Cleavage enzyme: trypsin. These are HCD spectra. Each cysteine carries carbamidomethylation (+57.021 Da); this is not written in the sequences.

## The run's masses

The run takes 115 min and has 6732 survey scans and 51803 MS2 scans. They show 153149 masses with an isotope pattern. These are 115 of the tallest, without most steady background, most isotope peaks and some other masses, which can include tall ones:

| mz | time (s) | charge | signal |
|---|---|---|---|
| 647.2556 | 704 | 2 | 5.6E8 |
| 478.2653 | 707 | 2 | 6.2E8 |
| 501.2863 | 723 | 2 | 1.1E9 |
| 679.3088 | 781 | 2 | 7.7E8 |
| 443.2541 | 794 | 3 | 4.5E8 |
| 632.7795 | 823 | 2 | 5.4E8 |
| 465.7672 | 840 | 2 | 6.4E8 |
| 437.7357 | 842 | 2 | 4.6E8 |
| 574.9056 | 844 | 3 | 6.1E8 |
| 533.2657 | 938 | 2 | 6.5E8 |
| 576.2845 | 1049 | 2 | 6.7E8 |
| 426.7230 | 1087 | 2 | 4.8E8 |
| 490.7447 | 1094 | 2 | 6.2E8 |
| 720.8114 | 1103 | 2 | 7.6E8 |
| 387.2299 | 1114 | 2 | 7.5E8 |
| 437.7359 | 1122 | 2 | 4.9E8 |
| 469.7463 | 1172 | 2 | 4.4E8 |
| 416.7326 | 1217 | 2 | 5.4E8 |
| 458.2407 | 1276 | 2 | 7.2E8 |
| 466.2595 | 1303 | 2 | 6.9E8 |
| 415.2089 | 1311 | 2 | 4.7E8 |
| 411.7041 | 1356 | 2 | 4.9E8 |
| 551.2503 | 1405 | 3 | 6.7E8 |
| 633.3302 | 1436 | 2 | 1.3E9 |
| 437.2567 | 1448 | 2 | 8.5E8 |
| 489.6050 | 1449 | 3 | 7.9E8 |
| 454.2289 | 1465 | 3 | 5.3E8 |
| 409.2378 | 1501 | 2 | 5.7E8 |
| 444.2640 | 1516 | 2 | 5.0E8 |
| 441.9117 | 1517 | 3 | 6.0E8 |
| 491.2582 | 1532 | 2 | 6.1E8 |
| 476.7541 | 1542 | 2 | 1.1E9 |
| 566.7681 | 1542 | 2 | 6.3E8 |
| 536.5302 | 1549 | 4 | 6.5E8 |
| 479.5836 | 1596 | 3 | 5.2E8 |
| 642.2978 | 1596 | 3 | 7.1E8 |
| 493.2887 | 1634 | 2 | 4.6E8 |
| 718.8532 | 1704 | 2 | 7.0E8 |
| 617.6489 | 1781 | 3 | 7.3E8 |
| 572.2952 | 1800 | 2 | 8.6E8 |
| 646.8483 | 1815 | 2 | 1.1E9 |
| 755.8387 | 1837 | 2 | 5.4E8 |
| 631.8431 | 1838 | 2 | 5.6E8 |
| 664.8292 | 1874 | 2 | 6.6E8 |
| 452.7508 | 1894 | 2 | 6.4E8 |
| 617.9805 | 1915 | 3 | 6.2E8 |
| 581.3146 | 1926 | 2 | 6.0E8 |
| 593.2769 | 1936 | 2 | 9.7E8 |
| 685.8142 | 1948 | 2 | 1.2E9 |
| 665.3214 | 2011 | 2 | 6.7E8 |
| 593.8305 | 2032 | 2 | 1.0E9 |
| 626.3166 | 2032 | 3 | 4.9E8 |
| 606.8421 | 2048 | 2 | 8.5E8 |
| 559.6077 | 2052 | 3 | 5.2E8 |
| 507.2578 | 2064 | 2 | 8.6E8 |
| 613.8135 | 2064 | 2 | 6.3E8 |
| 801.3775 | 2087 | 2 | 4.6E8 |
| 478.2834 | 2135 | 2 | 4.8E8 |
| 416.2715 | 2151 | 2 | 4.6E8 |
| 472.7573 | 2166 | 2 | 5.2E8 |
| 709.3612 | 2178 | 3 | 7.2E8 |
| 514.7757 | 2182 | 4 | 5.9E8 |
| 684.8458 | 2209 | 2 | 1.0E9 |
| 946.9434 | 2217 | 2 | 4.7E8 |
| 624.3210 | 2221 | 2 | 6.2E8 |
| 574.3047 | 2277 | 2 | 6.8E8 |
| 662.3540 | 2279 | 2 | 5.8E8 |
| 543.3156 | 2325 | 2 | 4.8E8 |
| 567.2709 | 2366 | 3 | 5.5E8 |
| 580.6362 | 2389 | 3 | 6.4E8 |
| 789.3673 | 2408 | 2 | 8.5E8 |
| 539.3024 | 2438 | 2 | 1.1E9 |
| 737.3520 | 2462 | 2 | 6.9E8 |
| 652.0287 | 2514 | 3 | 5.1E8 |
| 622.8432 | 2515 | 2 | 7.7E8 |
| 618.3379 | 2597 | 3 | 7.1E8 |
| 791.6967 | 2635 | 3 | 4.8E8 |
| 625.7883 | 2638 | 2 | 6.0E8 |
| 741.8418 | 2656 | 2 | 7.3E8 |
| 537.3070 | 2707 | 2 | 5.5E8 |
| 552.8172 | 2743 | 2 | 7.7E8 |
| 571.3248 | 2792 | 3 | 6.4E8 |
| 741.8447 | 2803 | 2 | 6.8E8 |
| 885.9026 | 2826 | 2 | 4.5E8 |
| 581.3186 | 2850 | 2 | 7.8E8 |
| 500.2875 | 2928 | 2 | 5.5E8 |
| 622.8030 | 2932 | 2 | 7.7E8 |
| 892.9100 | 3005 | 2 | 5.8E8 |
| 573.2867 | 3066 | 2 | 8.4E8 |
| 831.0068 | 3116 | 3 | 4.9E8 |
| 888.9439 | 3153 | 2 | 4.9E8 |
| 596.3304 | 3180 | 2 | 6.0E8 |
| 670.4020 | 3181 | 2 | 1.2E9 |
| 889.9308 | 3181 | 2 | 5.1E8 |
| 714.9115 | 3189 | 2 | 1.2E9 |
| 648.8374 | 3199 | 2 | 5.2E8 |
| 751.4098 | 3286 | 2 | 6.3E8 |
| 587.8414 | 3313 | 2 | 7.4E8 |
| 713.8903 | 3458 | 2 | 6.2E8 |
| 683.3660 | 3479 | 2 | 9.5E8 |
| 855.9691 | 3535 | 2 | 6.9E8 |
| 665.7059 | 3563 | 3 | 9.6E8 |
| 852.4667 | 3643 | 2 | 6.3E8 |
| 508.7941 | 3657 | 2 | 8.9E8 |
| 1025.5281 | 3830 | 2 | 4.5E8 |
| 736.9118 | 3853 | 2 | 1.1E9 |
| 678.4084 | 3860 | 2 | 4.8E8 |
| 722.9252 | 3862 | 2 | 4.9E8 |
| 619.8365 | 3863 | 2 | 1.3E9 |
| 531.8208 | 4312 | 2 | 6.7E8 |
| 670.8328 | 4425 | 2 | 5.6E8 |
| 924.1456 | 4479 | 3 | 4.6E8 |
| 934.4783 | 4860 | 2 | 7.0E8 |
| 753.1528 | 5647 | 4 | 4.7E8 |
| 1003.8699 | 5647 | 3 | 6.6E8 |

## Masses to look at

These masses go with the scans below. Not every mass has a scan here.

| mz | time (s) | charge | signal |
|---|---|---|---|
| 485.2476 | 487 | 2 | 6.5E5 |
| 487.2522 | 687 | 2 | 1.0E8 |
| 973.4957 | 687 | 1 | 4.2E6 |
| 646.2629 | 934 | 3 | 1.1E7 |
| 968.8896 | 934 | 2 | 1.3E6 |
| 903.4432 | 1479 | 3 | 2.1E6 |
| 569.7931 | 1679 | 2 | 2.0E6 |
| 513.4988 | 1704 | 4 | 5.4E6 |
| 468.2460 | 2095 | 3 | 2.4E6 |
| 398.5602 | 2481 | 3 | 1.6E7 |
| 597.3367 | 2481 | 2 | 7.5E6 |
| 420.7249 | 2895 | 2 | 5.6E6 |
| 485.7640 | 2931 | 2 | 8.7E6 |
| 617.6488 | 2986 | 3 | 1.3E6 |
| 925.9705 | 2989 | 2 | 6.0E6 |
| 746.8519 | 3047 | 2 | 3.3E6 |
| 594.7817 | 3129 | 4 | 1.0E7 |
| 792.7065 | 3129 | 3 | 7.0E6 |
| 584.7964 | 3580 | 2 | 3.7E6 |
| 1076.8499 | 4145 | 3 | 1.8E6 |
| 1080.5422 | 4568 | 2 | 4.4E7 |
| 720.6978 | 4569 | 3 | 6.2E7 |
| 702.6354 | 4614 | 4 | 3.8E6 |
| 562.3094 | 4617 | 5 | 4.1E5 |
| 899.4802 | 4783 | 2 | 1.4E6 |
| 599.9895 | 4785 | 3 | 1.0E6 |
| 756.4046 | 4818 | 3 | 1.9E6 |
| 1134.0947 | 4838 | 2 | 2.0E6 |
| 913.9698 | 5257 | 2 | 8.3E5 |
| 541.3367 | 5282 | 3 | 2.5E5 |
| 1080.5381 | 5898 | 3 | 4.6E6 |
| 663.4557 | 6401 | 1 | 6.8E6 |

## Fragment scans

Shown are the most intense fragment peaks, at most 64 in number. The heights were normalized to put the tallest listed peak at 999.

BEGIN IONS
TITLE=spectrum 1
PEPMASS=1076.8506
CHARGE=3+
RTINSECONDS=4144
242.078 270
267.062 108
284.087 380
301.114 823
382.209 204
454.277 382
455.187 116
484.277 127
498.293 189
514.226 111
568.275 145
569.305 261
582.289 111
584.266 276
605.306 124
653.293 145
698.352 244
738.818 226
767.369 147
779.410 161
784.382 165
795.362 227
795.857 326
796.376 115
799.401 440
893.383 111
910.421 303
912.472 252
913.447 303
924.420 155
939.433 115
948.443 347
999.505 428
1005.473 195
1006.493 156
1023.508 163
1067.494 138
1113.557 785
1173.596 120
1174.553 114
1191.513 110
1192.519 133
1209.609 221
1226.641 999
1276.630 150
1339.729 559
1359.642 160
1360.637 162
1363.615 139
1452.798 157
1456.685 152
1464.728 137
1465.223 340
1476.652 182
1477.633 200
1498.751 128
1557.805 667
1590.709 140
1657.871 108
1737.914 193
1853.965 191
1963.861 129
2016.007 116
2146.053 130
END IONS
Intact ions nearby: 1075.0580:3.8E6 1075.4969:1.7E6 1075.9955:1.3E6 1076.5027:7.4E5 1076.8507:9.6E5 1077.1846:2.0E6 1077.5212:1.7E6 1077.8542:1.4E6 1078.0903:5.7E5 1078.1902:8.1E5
Candidate: NGEPLGNSDSIEYDGNNLILNSLTEDHIGK (secure)
Fragment assignments: 284.09 (b3-NH3); 301.11 (b3); 382.21 (int PLGN); 454.28 (y4); 568.28 (b6); 569.31 (y5); 584.27 (int PLGNSD); 605.31 (y11-NH3²⁺); 698.35 (y6); 799.40 (y7); 912.47 (y8); 999.51 (y9); 1113.56 (y10); 1209.61 (y11-NH3); 1226.64 (y11); 1339.73 (y12); 1359.64 (y25²⁺); 1452.80 (y13); 1456.69 (b27²⁺); 1464.73 (y27²⁺); 1465.22 (y27²⁺ isotope); 1737.91 (y16); 2016.01 (y18)

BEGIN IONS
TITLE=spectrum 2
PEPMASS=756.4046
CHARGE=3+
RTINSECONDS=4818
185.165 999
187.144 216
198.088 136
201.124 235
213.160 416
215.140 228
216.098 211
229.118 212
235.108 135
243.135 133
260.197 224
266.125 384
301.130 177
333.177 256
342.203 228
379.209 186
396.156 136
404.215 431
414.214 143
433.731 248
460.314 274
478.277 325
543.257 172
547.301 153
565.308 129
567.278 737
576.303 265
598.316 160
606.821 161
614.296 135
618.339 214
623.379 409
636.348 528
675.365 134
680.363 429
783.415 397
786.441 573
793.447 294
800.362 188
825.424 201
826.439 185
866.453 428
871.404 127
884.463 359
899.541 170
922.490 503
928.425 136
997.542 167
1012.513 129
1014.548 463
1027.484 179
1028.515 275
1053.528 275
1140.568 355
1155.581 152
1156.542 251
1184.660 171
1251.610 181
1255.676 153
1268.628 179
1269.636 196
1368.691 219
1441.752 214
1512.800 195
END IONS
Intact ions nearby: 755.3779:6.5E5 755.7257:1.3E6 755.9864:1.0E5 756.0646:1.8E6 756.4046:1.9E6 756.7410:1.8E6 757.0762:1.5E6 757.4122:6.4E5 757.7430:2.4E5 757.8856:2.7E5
Candidate: IVELYHAGEAGLDLYYSLLK (secure)
Fragment assignments: 185.17 (a2); 187.14 (y3²⁺); 213.16 (b2); 260.20 (y2); 266.13 (int HAG); 342.20 (b3); 414.21 (int LYH); 460.31 (y4); 543.26 (int ELYH); 623.38 (y5); 786.44 (y6); 825.42 (y15²⁺); 826.44 (b7); 1012.51 (b9); 1014.55 (y8); 1140.57 (b11); 1184.66 (y10); 1368.69 (b13); 1441.75 (y13); 1512.80 (y14)

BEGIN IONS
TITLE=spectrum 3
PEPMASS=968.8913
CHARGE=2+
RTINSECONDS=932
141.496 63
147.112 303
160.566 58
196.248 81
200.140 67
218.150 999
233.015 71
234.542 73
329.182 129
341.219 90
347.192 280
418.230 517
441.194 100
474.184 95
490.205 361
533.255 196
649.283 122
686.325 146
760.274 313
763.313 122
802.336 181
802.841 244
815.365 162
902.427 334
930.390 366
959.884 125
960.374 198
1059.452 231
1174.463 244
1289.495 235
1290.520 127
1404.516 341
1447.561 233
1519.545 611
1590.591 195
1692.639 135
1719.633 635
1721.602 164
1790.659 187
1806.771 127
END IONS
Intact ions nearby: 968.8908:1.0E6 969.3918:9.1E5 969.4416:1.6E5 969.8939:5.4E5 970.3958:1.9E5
Candidate: MSDRPVEDEDDDDAEAK (secure)
Fragment assignments: 147.11 (y1); 200.14 (y2-H2O); 218.15 (y2); 329.18 (y3-H2O); 347.19 (y3); 418.23 (y4); 441.19 (int PVED); 490.21 (b4); 533.26 (y5); 686.33 (b6); 760.27 (b13²⁺); 763.31 (y7); 802.34 (y14²⁺); 802.84 (y14²⁺ isotope); 815.37 (b7); 930.39 (b8); 959.88 (parent-H2O²⁺); 960.37 (parent-NH3²⁺); 1059.45 (b9); 1174.46 (b10); 1289.50 (b11); 1404.52 (b12); 1447.56 (y13); 1519.55 (b13); 1590.59 (b14); 1719.63 (b15); 1790.66 (b16)

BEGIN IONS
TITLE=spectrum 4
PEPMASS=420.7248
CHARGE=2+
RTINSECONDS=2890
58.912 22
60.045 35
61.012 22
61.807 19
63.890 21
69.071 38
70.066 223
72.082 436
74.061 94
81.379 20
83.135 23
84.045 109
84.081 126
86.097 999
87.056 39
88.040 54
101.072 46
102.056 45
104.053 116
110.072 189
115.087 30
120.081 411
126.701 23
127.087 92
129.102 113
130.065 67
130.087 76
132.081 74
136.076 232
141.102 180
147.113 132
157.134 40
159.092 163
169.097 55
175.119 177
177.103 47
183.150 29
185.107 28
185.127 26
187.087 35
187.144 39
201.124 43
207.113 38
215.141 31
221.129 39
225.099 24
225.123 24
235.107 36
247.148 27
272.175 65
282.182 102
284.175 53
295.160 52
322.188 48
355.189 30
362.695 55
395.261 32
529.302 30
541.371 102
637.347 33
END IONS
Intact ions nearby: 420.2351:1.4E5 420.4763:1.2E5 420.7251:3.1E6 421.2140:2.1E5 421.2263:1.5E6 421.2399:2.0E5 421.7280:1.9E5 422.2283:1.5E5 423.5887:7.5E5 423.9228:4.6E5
Candidate: unidentified

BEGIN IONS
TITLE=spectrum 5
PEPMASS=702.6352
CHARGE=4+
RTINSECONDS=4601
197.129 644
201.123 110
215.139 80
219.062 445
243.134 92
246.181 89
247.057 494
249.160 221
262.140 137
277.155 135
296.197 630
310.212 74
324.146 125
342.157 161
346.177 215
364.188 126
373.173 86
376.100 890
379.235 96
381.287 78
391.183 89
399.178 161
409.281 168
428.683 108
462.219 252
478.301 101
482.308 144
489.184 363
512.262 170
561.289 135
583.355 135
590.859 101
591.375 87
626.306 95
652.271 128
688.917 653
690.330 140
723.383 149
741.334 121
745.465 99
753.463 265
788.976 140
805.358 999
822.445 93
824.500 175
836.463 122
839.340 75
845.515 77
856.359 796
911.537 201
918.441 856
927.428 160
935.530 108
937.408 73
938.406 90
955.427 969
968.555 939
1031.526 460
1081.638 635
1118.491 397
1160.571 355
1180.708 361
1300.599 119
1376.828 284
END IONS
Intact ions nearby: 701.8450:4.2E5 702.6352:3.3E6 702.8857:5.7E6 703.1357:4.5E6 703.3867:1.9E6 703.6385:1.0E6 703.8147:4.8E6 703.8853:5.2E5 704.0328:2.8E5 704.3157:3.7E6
Candidate: GFHGINDDVYLSLPVVLGSAGLTHVVK (secure)
Fragment assignments: 197.13 (int PV); 201.12 (int LS); 215.14 (int LT); 246.18 (y2); 249.16 (int YL-CO); 277.16 (int YL); 296.20 (int PVV); 310.21 (int LPV); 324.15 (b3-H2O); 342.16 (b3); 346.18 (int YLS-H2O); 364.19 (int YLS); 399.18 (b4); 409.28 (int LPVV); 428.68 (b8²⁺); 482.31 (y4); 512.26 (b5); 583.36 (y5); 590.86 (y12²⁺); 626.31 (b6); 688.92 (y14²⁺); 741.33 (b7); 745.47 (y15²⁺); 753.46 (y7); 788.98 (y16²⁺); 824.50 (y8); 839.34 (b8-NH3); 845.52 (y17²⁺); 856.36 (b8); 911.54 (y9); 927.43 (a9); 938.41 (b9-NH3); 955.43 (b9); 968.56 (y10); 1081.64 (y11); 1118.49 (b10); 1180.71 (y12); 1300.60 (b12-H2O); 1376.83 (y14)

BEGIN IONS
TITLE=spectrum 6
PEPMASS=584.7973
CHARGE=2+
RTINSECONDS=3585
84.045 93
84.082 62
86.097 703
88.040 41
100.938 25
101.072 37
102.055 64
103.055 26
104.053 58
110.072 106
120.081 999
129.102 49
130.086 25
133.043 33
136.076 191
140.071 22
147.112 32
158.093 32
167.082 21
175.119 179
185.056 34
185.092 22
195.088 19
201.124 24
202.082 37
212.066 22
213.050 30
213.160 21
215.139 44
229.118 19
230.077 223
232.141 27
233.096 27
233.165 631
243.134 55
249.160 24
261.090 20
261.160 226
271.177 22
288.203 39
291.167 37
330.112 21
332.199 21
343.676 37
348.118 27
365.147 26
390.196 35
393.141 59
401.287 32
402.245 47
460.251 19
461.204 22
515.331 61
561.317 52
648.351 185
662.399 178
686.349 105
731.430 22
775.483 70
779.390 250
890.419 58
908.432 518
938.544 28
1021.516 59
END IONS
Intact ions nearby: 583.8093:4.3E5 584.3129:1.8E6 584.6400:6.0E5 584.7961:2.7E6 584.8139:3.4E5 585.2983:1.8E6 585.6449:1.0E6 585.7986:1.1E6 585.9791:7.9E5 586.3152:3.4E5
Candidate: FLEMSCLLR (secure)
Fragment assignments: 84.05 (immonium E-H2O); 86.10 (immonium L/I); 102.06 (immonium E); 104.05 (immonium M); 120.08 (immonium F); 133.04 (immonium C(cam)); 158.09 (y1-NH3); 175.12 (y1); 215.14 (int LE-CO); 233.10 (int EM-CO); 233.17 (a2); 243.13 (int LE); 261.09 (int EM); 261.16 (b2); 271.18 (y2-NH3); 288.20 (y2); 401.29 (y3); 461.20 (int LEMS); 561.32 (y4); 648.35 (y5); 779.39 (y6); 890.42 (y7-H2O); 908.43 (y7); 1021.52 (y8)

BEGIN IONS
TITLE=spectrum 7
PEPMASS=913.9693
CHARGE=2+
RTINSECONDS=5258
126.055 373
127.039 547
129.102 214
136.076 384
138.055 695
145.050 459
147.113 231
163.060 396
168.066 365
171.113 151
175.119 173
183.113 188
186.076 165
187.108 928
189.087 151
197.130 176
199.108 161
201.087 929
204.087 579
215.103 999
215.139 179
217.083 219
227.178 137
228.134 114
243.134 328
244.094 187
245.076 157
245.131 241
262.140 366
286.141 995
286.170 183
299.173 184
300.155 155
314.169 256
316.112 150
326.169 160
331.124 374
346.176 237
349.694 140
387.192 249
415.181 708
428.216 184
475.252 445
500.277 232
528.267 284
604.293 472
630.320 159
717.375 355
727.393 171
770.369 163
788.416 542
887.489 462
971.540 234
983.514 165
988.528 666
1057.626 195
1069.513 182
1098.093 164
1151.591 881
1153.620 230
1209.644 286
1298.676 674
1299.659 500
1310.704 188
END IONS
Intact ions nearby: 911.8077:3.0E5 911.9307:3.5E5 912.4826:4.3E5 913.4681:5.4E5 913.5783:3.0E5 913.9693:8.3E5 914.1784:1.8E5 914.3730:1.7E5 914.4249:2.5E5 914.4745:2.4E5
Candidate: DVAELFYTVALENVDK with an M+1 precursor (secure)
Fragment assignments: 129.10 (y1-H2O); 136.08 (immonium Y); 147.11 (y1); 171.11 (int VA); 187.11 (a2); 201.09 (int AE); 215.10 (b2); 215.14 (int EL-CO); 243.13 (int EL); 244.09 (int EN); 262.14 (y2); 286.14 (b3); 300.16 (int VAE); 314.17 (int AEL); 415.18 (b4); 428.22 (int ALEN); 475.25 (y4); 528.27 (b5); 604.29 (y5); 717.38 (y6); 788.42 (y7); 887.49 (y8); 988.53 (y9); 1151.59 (y10); 1298.68 (y11)

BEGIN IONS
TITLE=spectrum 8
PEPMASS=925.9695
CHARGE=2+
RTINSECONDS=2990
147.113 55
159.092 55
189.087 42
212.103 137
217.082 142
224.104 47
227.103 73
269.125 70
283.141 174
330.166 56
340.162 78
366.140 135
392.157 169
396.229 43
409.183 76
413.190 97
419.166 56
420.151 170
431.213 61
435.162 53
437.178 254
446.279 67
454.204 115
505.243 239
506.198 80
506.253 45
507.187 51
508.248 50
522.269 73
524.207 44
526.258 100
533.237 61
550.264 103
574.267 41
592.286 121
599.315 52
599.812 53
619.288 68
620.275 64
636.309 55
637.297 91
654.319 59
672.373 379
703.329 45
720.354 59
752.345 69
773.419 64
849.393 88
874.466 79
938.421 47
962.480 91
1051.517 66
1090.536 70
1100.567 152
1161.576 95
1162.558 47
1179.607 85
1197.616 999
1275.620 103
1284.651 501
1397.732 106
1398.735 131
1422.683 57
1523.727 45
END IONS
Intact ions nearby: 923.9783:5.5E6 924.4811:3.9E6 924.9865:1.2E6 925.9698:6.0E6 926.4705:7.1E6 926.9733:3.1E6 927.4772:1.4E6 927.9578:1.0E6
Candidate: NGPNALSPPETTPEWIK (secure)
Fragment assignments: 147.11 (y1); 159.09 (immonium W); 212.10 (int PN); 227.10 (int PE); 269.13 (b3); 283.14 (int PNA); 340.16 (int GPNA); 366.14 (b4-NH3); 437.18 (b5-NH3); 446.28 (y3); 454.20 (b5); 550.26 (b6-NH3); 599.32 (y10²⁺); 599.81 (y10²⁺ isotope); 636.31 (b7-H2O); 637.30 (b7-NH3); 654.32 (b7); 672.37 (y5); 773.42 (y6); 874.47 (y7); 1100.57 (y9); 1179.61 (y10-H2O); 1197.62 (y10); 1284.65 (y11); 1397.73 (y12); 1398.74 (y12 isotope)
Another precursor seems to contribute: SEITFNAQLEQSTEQK [z=2] - 217.08 (b2); 330.17 (b3); 431.21 (b4); 720.35 (y6); 849.39 (y7); 962.48 (y8); 1090.54 (y9); 1161.58 (y10); 1275.62 (y11); 1422.68 (y12); 1523.73 (y13)

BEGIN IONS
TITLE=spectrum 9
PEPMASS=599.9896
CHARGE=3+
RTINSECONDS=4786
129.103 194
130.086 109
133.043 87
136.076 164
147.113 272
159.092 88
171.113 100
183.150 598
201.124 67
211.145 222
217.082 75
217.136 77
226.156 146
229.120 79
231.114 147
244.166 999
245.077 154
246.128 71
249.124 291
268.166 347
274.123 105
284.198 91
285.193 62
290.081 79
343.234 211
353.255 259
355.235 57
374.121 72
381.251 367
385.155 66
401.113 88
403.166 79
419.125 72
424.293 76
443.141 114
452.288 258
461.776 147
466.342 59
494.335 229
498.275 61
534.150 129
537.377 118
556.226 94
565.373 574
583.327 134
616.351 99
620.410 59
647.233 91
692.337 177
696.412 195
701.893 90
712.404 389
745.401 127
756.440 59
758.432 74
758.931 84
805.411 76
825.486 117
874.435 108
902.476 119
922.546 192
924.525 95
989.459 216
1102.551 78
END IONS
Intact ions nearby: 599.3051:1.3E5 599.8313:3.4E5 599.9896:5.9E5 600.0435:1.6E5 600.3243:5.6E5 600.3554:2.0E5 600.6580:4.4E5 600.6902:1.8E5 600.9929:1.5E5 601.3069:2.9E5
Candidate: PLGIIAMLDEECIVPK (secure)
Fragment assignments: 129.10 (y1-H2O); 130.09 (y1-NH3); 133.04 (immonium C(cam)); 147.11 (y1); 171.11 (int LG); 183.15 (a2); 201.12 (int LD-CO); 211.15 (b2); 217.08 (int DE-CO); 226.16 (y2-H2O); 229.12 (int LD); 244.17 (y2); 245.08 (int DE); 246.13 (int CI-CO); 268.17 (b3); 274.12 (int CI); 284.20 (int LGI); 290.08 (int EC); 343.23 (y3); 353.26 (a4); 355.24 (int GIIA); 374.12 (int DEE); 381.25 (b4); 385.16 (int ECI-H2O); 401.11 (int EEC-H2O); 403.17 (int ECI); 419.13 (int EEC); 466.34 (a5); 494.34 (b5); 534.15 (int DEEC); 537.38 (a6); 565.37 (b6); 616.35 (y5); 696.41 (b7); 874.44 (y7); 924.53 (b9); 989.46 (y8); 1102.55 (y9)

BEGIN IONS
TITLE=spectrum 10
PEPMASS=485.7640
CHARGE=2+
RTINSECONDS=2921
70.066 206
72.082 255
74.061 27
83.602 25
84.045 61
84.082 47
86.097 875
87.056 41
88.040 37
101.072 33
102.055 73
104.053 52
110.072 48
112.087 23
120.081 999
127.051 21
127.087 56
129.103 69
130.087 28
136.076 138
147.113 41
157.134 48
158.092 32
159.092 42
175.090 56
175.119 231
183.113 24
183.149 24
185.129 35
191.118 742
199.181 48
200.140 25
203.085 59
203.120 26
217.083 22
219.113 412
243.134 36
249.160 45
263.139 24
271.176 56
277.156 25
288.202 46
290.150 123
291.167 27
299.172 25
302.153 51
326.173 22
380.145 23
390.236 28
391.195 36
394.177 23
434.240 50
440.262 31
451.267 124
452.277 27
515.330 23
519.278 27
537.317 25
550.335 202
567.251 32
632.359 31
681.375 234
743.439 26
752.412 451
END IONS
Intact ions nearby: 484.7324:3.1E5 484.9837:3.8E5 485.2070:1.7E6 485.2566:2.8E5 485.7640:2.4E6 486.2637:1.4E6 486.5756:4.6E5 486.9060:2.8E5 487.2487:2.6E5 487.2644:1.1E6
Candidate: AFAMVYLR (secure)
Fragment assignments: 72.08 (immonium V); 86.10 (immonium L/I); 104.05 (immonium M); 112.09 (immonium R-NH3); 120.08 (immonium F); 136.08 (immonium Y); 158.09 (y1-NH3); 175.09 (int AM-CO); 175.12 (y1); 191.12 (a2); 203.09 (int AM); 219.11 (b2); 249.16 (int YL-CO); 263.14 (int VY); 271.18 (y2-NH3); 277.16 (int YL); 288.20 (y2); 290.15 (b3); 302.15 (int AMV); 394.18 (int MVY); 434.24 (y3-NH3); 451.27 (y3); 550.34 (y4); 681.38 (y5); 752.41 (y6)

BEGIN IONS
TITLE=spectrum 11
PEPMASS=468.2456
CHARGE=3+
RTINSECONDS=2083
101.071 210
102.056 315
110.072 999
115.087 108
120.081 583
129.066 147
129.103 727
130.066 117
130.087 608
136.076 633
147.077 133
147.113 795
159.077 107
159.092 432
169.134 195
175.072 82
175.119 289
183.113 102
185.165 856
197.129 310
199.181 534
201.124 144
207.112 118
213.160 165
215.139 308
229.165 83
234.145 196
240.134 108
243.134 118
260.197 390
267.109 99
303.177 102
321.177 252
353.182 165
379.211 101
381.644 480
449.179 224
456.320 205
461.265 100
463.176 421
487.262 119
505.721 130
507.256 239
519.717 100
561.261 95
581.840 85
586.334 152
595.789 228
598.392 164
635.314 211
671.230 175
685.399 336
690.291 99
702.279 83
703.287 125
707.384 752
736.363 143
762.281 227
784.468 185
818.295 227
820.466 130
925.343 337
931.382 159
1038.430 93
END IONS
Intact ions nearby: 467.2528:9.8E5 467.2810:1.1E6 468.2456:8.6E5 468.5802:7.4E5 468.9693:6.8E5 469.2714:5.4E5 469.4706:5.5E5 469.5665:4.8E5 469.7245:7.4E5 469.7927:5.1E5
Candidate: LVSSDDHEFIIK (probable)
Fragment assignments: 102.06 (immonium E); 110.07 (immonium H); 120.08 (immonium F); 129.10 (y1-H2O); 130.09 (y1-NH3); 147.11 (y1); 185.17 (a2); 213.16 (b2); 260.20 (y2); 595.79 (y10²⁺)

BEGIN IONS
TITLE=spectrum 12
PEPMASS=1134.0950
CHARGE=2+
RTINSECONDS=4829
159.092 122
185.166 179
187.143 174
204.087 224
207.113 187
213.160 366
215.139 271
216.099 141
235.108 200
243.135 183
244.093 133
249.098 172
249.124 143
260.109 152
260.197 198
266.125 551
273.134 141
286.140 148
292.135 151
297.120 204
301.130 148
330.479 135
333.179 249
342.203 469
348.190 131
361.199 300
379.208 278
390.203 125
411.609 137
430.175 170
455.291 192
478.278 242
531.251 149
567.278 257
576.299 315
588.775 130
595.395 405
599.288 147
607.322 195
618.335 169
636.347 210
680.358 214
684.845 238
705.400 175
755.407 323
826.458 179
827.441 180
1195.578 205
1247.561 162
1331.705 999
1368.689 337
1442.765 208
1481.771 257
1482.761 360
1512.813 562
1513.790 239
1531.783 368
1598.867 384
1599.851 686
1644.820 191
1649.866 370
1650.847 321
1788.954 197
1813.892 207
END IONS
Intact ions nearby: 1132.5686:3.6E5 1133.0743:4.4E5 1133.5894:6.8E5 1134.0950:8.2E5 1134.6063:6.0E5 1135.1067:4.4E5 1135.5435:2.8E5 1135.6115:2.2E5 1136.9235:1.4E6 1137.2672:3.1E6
The same neutral mass as scan 2, at another charge and at about the same time. The peaks in common include scan 2's b2, b3, b7, b13, y2 and y14.
Candidate: IVELYHAGEAGLDLYYSLLK (probable)
Fragment assignments: 185.17 (a2); 213.16 (b2); 260.20 (y2); 266.13 (int HAG); 286.14 (int GLD); 342.20 (b3); 455.29 (b4); 618.34 (b12-H2O²⁺); 684.85 (b13²⁺); 755.41 (b6); 826.46 (b7); 1368.69 (b13); 1481.77 (b14); 1512.81 (y14); 1644.82 (b15); 1649.87 (y15)

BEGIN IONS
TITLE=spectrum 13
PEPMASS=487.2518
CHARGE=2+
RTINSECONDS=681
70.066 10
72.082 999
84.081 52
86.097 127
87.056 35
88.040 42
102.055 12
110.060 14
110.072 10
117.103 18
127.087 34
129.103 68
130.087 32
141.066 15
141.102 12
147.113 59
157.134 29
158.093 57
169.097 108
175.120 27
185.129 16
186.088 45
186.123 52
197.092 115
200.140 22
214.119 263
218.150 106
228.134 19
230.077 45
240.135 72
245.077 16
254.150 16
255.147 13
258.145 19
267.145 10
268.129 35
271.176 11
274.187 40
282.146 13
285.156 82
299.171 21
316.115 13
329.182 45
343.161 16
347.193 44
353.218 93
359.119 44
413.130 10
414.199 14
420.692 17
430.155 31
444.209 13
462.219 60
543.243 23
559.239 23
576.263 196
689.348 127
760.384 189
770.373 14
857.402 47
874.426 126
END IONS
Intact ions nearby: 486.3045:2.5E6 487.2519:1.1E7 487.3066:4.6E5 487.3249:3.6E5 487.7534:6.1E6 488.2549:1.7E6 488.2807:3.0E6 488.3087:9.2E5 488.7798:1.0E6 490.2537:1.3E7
Candidate: VNALNDEAK (secure)
Fragment assignments: 72.08 (immonium V); 84.08 (immonium K-NH3); 86.10 (immonium L/I); 87.06 (immonium N); 88.04 (immonium D); 102.06 (immonium E); 129.10 (y1-H2O); 130.09 (y1-NH3); 147.11 (y1); 157.13 (int AL-CO); 158.09 (int NA-CO); 185.13 (int AL); 186.09 (int NA); 186.12 (a2); 197.09 (b2-NH3); 200.14 (y2-H2O); 214.12 (b2); 218.15 (y2); 228.13 (int LN); 230.08 (int ND); 245.08 (int DE); 267.15 (b3-H2O); 268.13 (b3-NH3); 285.16 (b3); 299.17 (int NAL); 316.12 (int DEA); 329.18 (y3-H2O); 343.16 (int LND); 347.19 (y3); 359.12 (int NDE); 414.20 (int ALND); 430.16 (int NDEA); 444.21 (y4-H2O); 462.22 (y4); 559.24 (y5-NH3); 576.26 (y5); 689.35 (y6); 760.38 (y7); 857.40 (y8-NH3); 874.43 (y8)

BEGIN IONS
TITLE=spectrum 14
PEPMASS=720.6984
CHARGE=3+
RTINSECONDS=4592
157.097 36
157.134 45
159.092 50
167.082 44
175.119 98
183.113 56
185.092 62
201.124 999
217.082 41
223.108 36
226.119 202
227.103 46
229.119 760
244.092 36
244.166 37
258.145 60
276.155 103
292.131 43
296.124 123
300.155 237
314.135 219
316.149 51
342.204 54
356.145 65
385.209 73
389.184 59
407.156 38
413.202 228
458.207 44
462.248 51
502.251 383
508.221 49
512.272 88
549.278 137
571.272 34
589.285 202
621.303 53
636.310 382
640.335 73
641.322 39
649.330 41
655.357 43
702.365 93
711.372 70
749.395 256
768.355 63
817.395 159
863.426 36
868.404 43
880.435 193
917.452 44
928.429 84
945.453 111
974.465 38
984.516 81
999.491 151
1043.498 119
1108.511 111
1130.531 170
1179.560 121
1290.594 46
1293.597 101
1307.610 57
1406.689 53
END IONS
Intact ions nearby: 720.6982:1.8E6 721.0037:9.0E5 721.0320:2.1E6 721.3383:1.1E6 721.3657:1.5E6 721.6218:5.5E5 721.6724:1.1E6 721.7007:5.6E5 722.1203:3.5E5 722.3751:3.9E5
Candidate: DLLPSEVVQAYQDLSPEEK (secure)
Fragment assignments: 157.10 (int PS-CO); 167.08 (int PS-H2O); 185.09 (int PS); 201.12 (a2); 217.08 (int SE); 227.10 (int PE); 229.12 (b2); 244.09 (int QD); 258.15 (y2-H2O); 276.16 (y2); 292.13 (int YQ); 296.12 (int PSE-H2O); 314.14 (int PSE); 316.15 (int SEV); 342.20 (b3); 356.15 (int PEE); 407.16 (int YQD); 413.20 (int PSEV); 502.25 (y4); 512.27 (int PSEVV); 571.27 (y5-H2O); 589.29 (y5); 640.34 (int PSEVVQ); 702.37 (y6); 817.40 (y7); 928.43 (y8-NH3); 945.45 (y8); 1108.51 (y9); 1179.56 (y10); 1290.59 (y11-NH3); 1307.61 (y11); 1406.69 (y12)
Another precursor seems to contribute: DLAIDDPQYSYMISSWTR [z=3] - 175.12 (y1); 300.16 (b3); 462.25 (y3); 549.28 (y4); 636.31 (y5); 749.40 (y6); 868.40 (b8); 880.44 (y7); 1043.50 (y8); 1130.53 (y9); 1293.60 (y10)

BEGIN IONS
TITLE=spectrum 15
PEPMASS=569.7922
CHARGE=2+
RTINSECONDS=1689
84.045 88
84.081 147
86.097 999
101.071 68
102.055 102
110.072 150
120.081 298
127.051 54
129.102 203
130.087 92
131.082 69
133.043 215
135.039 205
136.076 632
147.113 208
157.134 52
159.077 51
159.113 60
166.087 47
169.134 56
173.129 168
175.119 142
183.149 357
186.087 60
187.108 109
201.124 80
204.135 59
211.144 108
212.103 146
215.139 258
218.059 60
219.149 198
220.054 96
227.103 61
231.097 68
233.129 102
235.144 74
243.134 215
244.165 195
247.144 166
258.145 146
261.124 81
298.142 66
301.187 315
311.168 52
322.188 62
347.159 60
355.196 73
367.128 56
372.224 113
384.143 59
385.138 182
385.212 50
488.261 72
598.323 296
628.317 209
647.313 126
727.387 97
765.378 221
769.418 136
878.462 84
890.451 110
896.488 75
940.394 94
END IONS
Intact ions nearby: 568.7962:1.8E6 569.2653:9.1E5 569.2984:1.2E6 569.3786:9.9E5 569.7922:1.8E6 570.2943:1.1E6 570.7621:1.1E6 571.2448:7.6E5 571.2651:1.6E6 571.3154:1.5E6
Candidate: YPITEYQPK (secure)
Fragment assignments: 84.05 (immonium E-H2O); 84.08 (immonium K-NH3); 86.10 (immonium L/I); 101.07 (immonium Q); 102.06 (immonium E); 129.10 (y1-H2O); 130.09 (y1-NH3); 136.08 (immonium Y); 147.11 (y1); 233.13 (a2); 244.17 (y2); 261.12 (b2); 355.20 (y3-NH3); 372.22 (y3); 488.26 (y8²⁺); 765.38 (y6); 878.46 (y7)

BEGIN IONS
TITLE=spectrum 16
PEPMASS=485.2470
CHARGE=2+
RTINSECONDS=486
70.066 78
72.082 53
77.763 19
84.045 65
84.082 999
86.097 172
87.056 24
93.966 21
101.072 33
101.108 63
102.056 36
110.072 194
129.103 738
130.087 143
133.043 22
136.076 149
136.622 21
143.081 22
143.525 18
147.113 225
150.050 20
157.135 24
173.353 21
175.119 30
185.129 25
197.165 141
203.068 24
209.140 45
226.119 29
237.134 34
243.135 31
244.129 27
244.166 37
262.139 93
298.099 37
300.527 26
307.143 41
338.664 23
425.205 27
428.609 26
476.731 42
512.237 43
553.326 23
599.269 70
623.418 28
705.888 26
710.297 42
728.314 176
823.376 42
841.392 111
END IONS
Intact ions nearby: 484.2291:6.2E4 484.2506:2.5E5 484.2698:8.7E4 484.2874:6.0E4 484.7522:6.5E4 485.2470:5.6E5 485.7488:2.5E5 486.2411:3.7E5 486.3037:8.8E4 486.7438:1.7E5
Candidate: KIESSYDK (secure)
Fragment assignments: 84.05 (immonium E-H2O); 84.08 (immonium K-NH3); 86.10 (immonium L/I); 101.11 (a1); 102.06 (immonium E); 129.10 (y1-H2O); 130.09 (y1-NH3); 136.08 (immonium Y); 147.11 (y1); 244.13 (y2-H2O); 262.14 (y2); 425.21 (y3); 476.73 (parent-NH3²⁺); 512.24 (y4); 599.27 (y5); 710.30 (y6-H2O); 728.31 (y6); 823.38 (b7); 841.39 (y7)

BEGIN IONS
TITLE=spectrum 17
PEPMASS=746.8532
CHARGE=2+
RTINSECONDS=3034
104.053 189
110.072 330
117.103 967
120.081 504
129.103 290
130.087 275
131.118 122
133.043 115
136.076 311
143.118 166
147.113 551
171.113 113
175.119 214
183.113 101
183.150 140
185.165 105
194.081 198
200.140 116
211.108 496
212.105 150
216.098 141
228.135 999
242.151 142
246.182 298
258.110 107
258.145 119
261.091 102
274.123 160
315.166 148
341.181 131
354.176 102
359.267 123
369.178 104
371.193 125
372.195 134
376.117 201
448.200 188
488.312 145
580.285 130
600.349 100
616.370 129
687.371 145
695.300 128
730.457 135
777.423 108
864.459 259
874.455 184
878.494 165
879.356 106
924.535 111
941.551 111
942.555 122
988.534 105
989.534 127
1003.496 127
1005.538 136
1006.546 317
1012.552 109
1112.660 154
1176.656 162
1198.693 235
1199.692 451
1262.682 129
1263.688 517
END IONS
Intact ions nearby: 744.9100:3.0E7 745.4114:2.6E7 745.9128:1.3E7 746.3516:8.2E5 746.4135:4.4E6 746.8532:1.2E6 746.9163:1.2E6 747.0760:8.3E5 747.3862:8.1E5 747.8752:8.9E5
Candidate: MEDLEQSWGQIR with an M+1 precursor (favoured)
Fragment assignments: 104.05 (immonium M); 175.12 (y1); 261.09 (b2); 376.12 (b3); 874.46 (y7); 1003.50 (y8)

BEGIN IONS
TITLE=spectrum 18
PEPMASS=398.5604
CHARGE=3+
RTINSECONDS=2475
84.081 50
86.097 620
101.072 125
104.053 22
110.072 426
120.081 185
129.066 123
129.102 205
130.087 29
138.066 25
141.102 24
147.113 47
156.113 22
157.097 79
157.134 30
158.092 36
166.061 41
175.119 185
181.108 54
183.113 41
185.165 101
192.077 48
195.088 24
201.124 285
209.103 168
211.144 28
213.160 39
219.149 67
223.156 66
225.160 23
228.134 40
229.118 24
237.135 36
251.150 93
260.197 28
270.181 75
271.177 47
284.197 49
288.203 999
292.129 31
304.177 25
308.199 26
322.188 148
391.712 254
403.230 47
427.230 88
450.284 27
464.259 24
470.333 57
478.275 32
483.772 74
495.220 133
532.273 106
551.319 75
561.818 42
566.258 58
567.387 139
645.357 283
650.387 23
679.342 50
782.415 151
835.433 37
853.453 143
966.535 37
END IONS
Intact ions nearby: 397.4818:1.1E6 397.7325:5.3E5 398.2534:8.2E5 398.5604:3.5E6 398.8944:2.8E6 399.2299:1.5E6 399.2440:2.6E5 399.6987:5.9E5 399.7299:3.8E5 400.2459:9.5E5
Candidate: AGVLAHLEDIR (secure)
Fragment assignments: 86.10 (immonium L/I); 101.07 (a2); 110.07 (immonium H); 129.07 (b2); 129.10 (int GV-CO); 157.10 (int GV); 158.09 (y1-NH3); 175.12 (y1); 181.11 (int AH-CO); 185.17 (int VL-CO); 201.12 (int DI-CO); 209.10 (int AH); 213.16 (int VL); 223.16 (int HL-CO); 228.13 (b3); 229.12 (int DI); 251.15 (int HL); 270.18 (int GVL); 271.18 (y2-NH3); 284.20 (int VLA); 288.20 (y2); 322.19 (int LAH); 391.71 (y6²⁺); 403.23 (y3); 427.23 (y7²⁺); 483.77 (y8²⁺); 495.22 (int HLED); 532.27 (y4); 561.82 (y10²⁺); 645.36 (y5); 782.42 (y6); 853.45 (y7); 966.54 (y8)

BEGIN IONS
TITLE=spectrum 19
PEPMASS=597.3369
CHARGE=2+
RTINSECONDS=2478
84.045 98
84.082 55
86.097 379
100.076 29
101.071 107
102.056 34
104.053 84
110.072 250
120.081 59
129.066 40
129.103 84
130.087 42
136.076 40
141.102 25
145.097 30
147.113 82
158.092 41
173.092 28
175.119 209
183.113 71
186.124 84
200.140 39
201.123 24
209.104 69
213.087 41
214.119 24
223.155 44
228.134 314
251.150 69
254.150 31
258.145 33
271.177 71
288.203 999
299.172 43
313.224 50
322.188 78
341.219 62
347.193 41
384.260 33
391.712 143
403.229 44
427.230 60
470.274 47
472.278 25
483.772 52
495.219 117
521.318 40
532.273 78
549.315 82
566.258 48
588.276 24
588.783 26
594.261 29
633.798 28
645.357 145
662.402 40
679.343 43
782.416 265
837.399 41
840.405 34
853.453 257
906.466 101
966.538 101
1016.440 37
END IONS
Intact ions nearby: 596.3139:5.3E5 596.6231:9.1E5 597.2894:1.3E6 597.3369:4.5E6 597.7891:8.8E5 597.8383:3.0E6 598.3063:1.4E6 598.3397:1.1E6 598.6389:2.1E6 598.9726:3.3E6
Same neutral mass as scan 18, at another charge and at about the same time. Recurring here: that scan's y4, y5, y6, y6²⁺, y7, y7²⁺, y8 and y8²⁺.
Candidate: AGVLAHLEDIR (secure)
Fragment assignments: 84.05 (immonium E-H2O); 86.10 (immonium L/I); 101.07 (a2); 102.06 (immonium E); 110.07 (immonium H); 129.07 (b2); 158.09 (y1-NH3); 175.12 (y1); 200.14 (a3); 209.10 (int AH); 223.16 (int HL-CO); 228.13 (b3); 251.15 (int HL); 271.18 (y2-NH3); 288.20 (y2); 313.22 (a4); 322.19 (int LAH); 341.22 (b4); 391.71 (y6²⁺); 403.23 (y3); 427.23 (y7²⁺); 483.77 (y8²⁺); 495.22 (int HLED); 521.32 (a6); 532.27 (y4); 549.32 (b6); 645.36 (y5); 662.40 (b7); 782.42 (y6); 853.45 (y7); 906.47 (b9); 966.54 (y8)

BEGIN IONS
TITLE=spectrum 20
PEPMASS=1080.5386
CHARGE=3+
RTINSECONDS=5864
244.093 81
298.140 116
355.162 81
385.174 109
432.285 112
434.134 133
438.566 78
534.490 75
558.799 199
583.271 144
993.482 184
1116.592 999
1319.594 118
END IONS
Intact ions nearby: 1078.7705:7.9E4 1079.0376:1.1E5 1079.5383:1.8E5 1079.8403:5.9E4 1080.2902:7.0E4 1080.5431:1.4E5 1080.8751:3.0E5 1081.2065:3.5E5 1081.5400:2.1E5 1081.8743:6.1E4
Candidate: GGEEPLPEAIWWLLCTGDVPSEAQTAAITK (uncertain)
Fragment assignments: 244.09 (b3); 298.14 (int PEA); 385.17 (int PSEA); 432.29 (y4); 434.13 (int CTGD); 558.80 (y11²⁺); 583.27 (b6); 993.48 (b10); 1116.59 (y11)

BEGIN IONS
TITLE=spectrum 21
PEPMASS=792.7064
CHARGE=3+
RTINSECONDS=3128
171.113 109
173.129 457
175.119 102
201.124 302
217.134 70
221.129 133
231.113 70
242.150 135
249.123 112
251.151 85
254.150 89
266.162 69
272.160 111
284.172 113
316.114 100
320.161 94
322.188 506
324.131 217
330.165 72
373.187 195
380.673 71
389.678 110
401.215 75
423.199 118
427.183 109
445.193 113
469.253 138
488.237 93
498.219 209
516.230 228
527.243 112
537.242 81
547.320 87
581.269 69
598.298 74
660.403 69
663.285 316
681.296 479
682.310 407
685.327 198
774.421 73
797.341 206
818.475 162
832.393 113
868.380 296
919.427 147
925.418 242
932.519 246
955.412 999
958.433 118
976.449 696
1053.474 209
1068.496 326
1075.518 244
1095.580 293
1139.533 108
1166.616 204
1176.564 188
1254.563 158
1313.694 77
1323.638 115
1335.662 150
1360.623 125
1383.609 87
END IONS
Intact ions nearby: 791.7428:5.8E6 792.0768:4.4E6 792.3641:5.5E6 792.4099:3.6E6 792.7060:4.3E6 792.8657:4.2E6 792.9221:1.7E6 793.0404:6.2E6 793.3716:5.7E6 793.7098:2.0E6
Candidate: DAHVNGSPFQFTVGSFSEGGAHK (secure)
Fragment assignments: 266.16 (y2-H2O); 284.17 (y2); 324.13 (b3); 373.19 (int PFQ); 380.67 (b8-H2O²⁺); 389.68 (b8²⁺); 423.20 (b4); 469.25 (y5); 527.24 (b10²⁺); 537.24 (b5); 581.27 (y6-NH3); 598.30 (y6); 663.29 (b7-H2O); 681.30 (b7); 685.33 (y7); 832.39 (y8); 919.43 (y9); 925.42 (b9); 958.43 (y10-H2O); 976.45 (y10); 1053.47 (b10); 1075.52 (y11); 1176.56 (y12); 1323.64 (y13)

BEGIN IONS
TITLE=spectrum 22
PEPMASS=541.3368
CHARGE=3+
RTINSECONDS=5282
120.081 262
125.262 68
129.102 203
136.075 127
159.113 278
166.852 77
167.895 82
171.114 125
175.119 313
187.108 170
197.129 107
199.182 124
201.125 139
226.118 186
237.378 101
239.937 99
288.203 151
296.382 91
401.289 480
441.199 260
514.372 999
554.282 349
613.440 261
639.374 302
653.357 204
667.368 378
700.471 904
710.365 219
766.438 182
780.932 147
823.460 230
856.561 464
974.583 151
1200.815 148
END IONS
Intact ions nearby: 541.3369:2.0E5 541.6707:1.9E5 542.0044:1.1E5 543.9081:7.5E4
Candidate: IPVEDIVGVSVLLLR (secure)
Fragment assignments: 159.11 (int VS-CO); 175.12 (y1); 187.11 (int VS); 197.13 (int PV); 288.20 (y2); 401.29 (y3); 441.20 (int PVED); 514.37 (y4); 554.28 (b5); 613.44 (y5); 639.37 (a6); 667.37 (b6); 700.47 (y6); 766.44 (b7); 823.46 (b8); 856.56 (y8)

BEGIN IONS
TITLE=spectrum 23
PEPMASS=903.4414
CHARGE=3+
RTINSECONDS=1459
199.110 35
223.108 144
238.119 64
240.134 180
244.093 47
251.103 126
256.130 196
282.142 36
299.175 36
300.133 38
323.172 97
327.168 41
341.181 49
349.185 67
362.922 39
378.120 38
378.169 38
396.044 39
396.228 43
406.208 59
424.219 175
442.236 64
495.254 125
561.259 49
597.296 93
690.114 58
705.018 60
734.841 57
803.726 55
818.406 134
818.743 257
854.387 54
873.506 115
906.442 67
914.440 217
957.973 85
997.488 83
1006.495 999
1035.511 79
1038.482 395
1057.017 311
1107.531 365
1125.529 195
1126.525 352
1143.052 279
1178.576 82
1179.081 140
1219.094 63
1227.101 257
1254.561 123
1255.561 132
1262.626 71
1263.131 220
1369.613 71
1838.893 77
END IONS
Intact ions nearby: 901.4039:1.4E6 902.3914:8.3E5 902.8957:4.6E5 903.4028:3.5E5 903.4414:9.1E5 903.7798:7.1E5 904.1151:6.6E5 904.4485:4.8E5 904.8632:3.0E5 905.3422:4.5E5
Candidate: SPAPAATTPSPSASPISQQTNRPSSDR (probable)
Fragment assignments: 238.12 (b3-H2O); 240.13 (int APA); 256.13 (b3); 282.14 (int PSP); 341.18 (int PAAT); 406.21 (b5-H2O); 424.22 (b5); 495.25 (b6); 561.26 (y5); 818.41 (y24³⁺); 818.74 (y24³⁺ isotope); 914.44 (y17²⁺); 957.97 (y18²⁺); 997.49 (y19-H2O²⁺); 1006.50 (y19²⁺); 1057.02 (y20²⁺); 1107.53 (y21²⁺); 1143.05 (y22²⁺); 1178.58 (y23²⁺); 1179.08 (y23²⁺ isotope); 1227.10 (y24²⁺); 1262.63 (y25²⁺)

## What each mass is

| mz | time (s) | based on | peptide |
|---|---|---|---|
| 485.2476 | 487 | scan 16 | KIESSYDK |
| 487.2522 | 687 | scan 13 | VNALNDEAK |
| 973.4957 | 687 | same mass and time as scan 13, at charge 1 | VNALNDEAK |
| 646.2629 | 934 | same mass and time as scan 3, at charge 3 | MSDRPVEDEDDDDAEAK |
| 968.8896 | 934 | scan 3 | MSDRPVEDEDDDDAEAK |
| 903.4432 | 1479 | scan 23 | SPAPAATTPSPSASPISQQTNRPSSDR |
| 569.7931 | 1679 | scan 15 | YPITEYQPK |
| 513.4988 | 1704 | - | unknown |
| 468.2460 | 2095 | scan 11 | LVSSDDHEFIIK |
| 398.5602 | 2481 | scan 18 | AGVLAHLEDIR |
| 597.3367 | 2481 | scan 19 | AGVLAHLEDIR |
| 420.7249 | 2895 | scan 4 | unknown |
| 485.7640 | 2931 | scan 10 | AFAMVYLR |
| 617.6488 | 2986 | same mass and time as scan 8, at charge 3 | NGPNALSPPETTPEWIK |
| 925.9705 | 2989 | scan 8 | NGPNALSPPETTPEWIK |
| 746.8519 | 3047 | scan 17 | MEDLEQSWGQIR with an M+1 precursor (uncertain) |
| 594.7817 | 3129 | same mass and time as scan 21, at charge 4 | DAHVNGSPFQFTVGSFSEGGAHK |
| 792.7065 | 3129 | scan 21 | DAHVNGSPFQFTVGSFSEGGAHK |
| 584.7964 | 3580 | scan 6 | FLEMSCLLR |
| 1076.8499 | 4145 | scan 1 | NGEPLGNSDSIEYDGNNLILNSLTEDHIGK |
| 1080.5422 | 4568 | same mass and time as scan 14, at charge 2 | DLLPSEVVQAYQDLSPEEK |
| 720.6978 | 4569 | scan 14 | DLLPSEVVQAYQDLSPEEK |
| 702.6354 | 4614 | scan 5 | GFHGINDDVYLSLPVVLGSAGLTHVVK |
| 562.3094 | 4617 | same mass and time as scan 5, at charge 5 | GFHGINDDVYLSLPVVLGSAGLTHVVK |
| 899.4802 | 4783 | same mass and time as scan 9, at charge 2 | PLGIIAMLDEECIVPK |
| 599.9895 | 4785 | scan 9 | PLGIIAMLDEECIVPK |
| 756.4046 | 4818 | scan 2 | IVELYHAGEAGLDLYYSLLK |
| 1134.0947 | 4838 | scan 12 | IVELYHAGEAGLDLYYSLLK |
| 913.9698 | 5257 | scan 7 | DVAELFYTVALENVDK with an M+1 precursor |
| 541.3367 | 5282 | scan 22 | IPVEDIVGVSVLLLR |
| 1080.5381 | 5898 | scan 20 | GGEEPLPEAIWWLLCTGDVPSEAQTAAITK (uncertain) |
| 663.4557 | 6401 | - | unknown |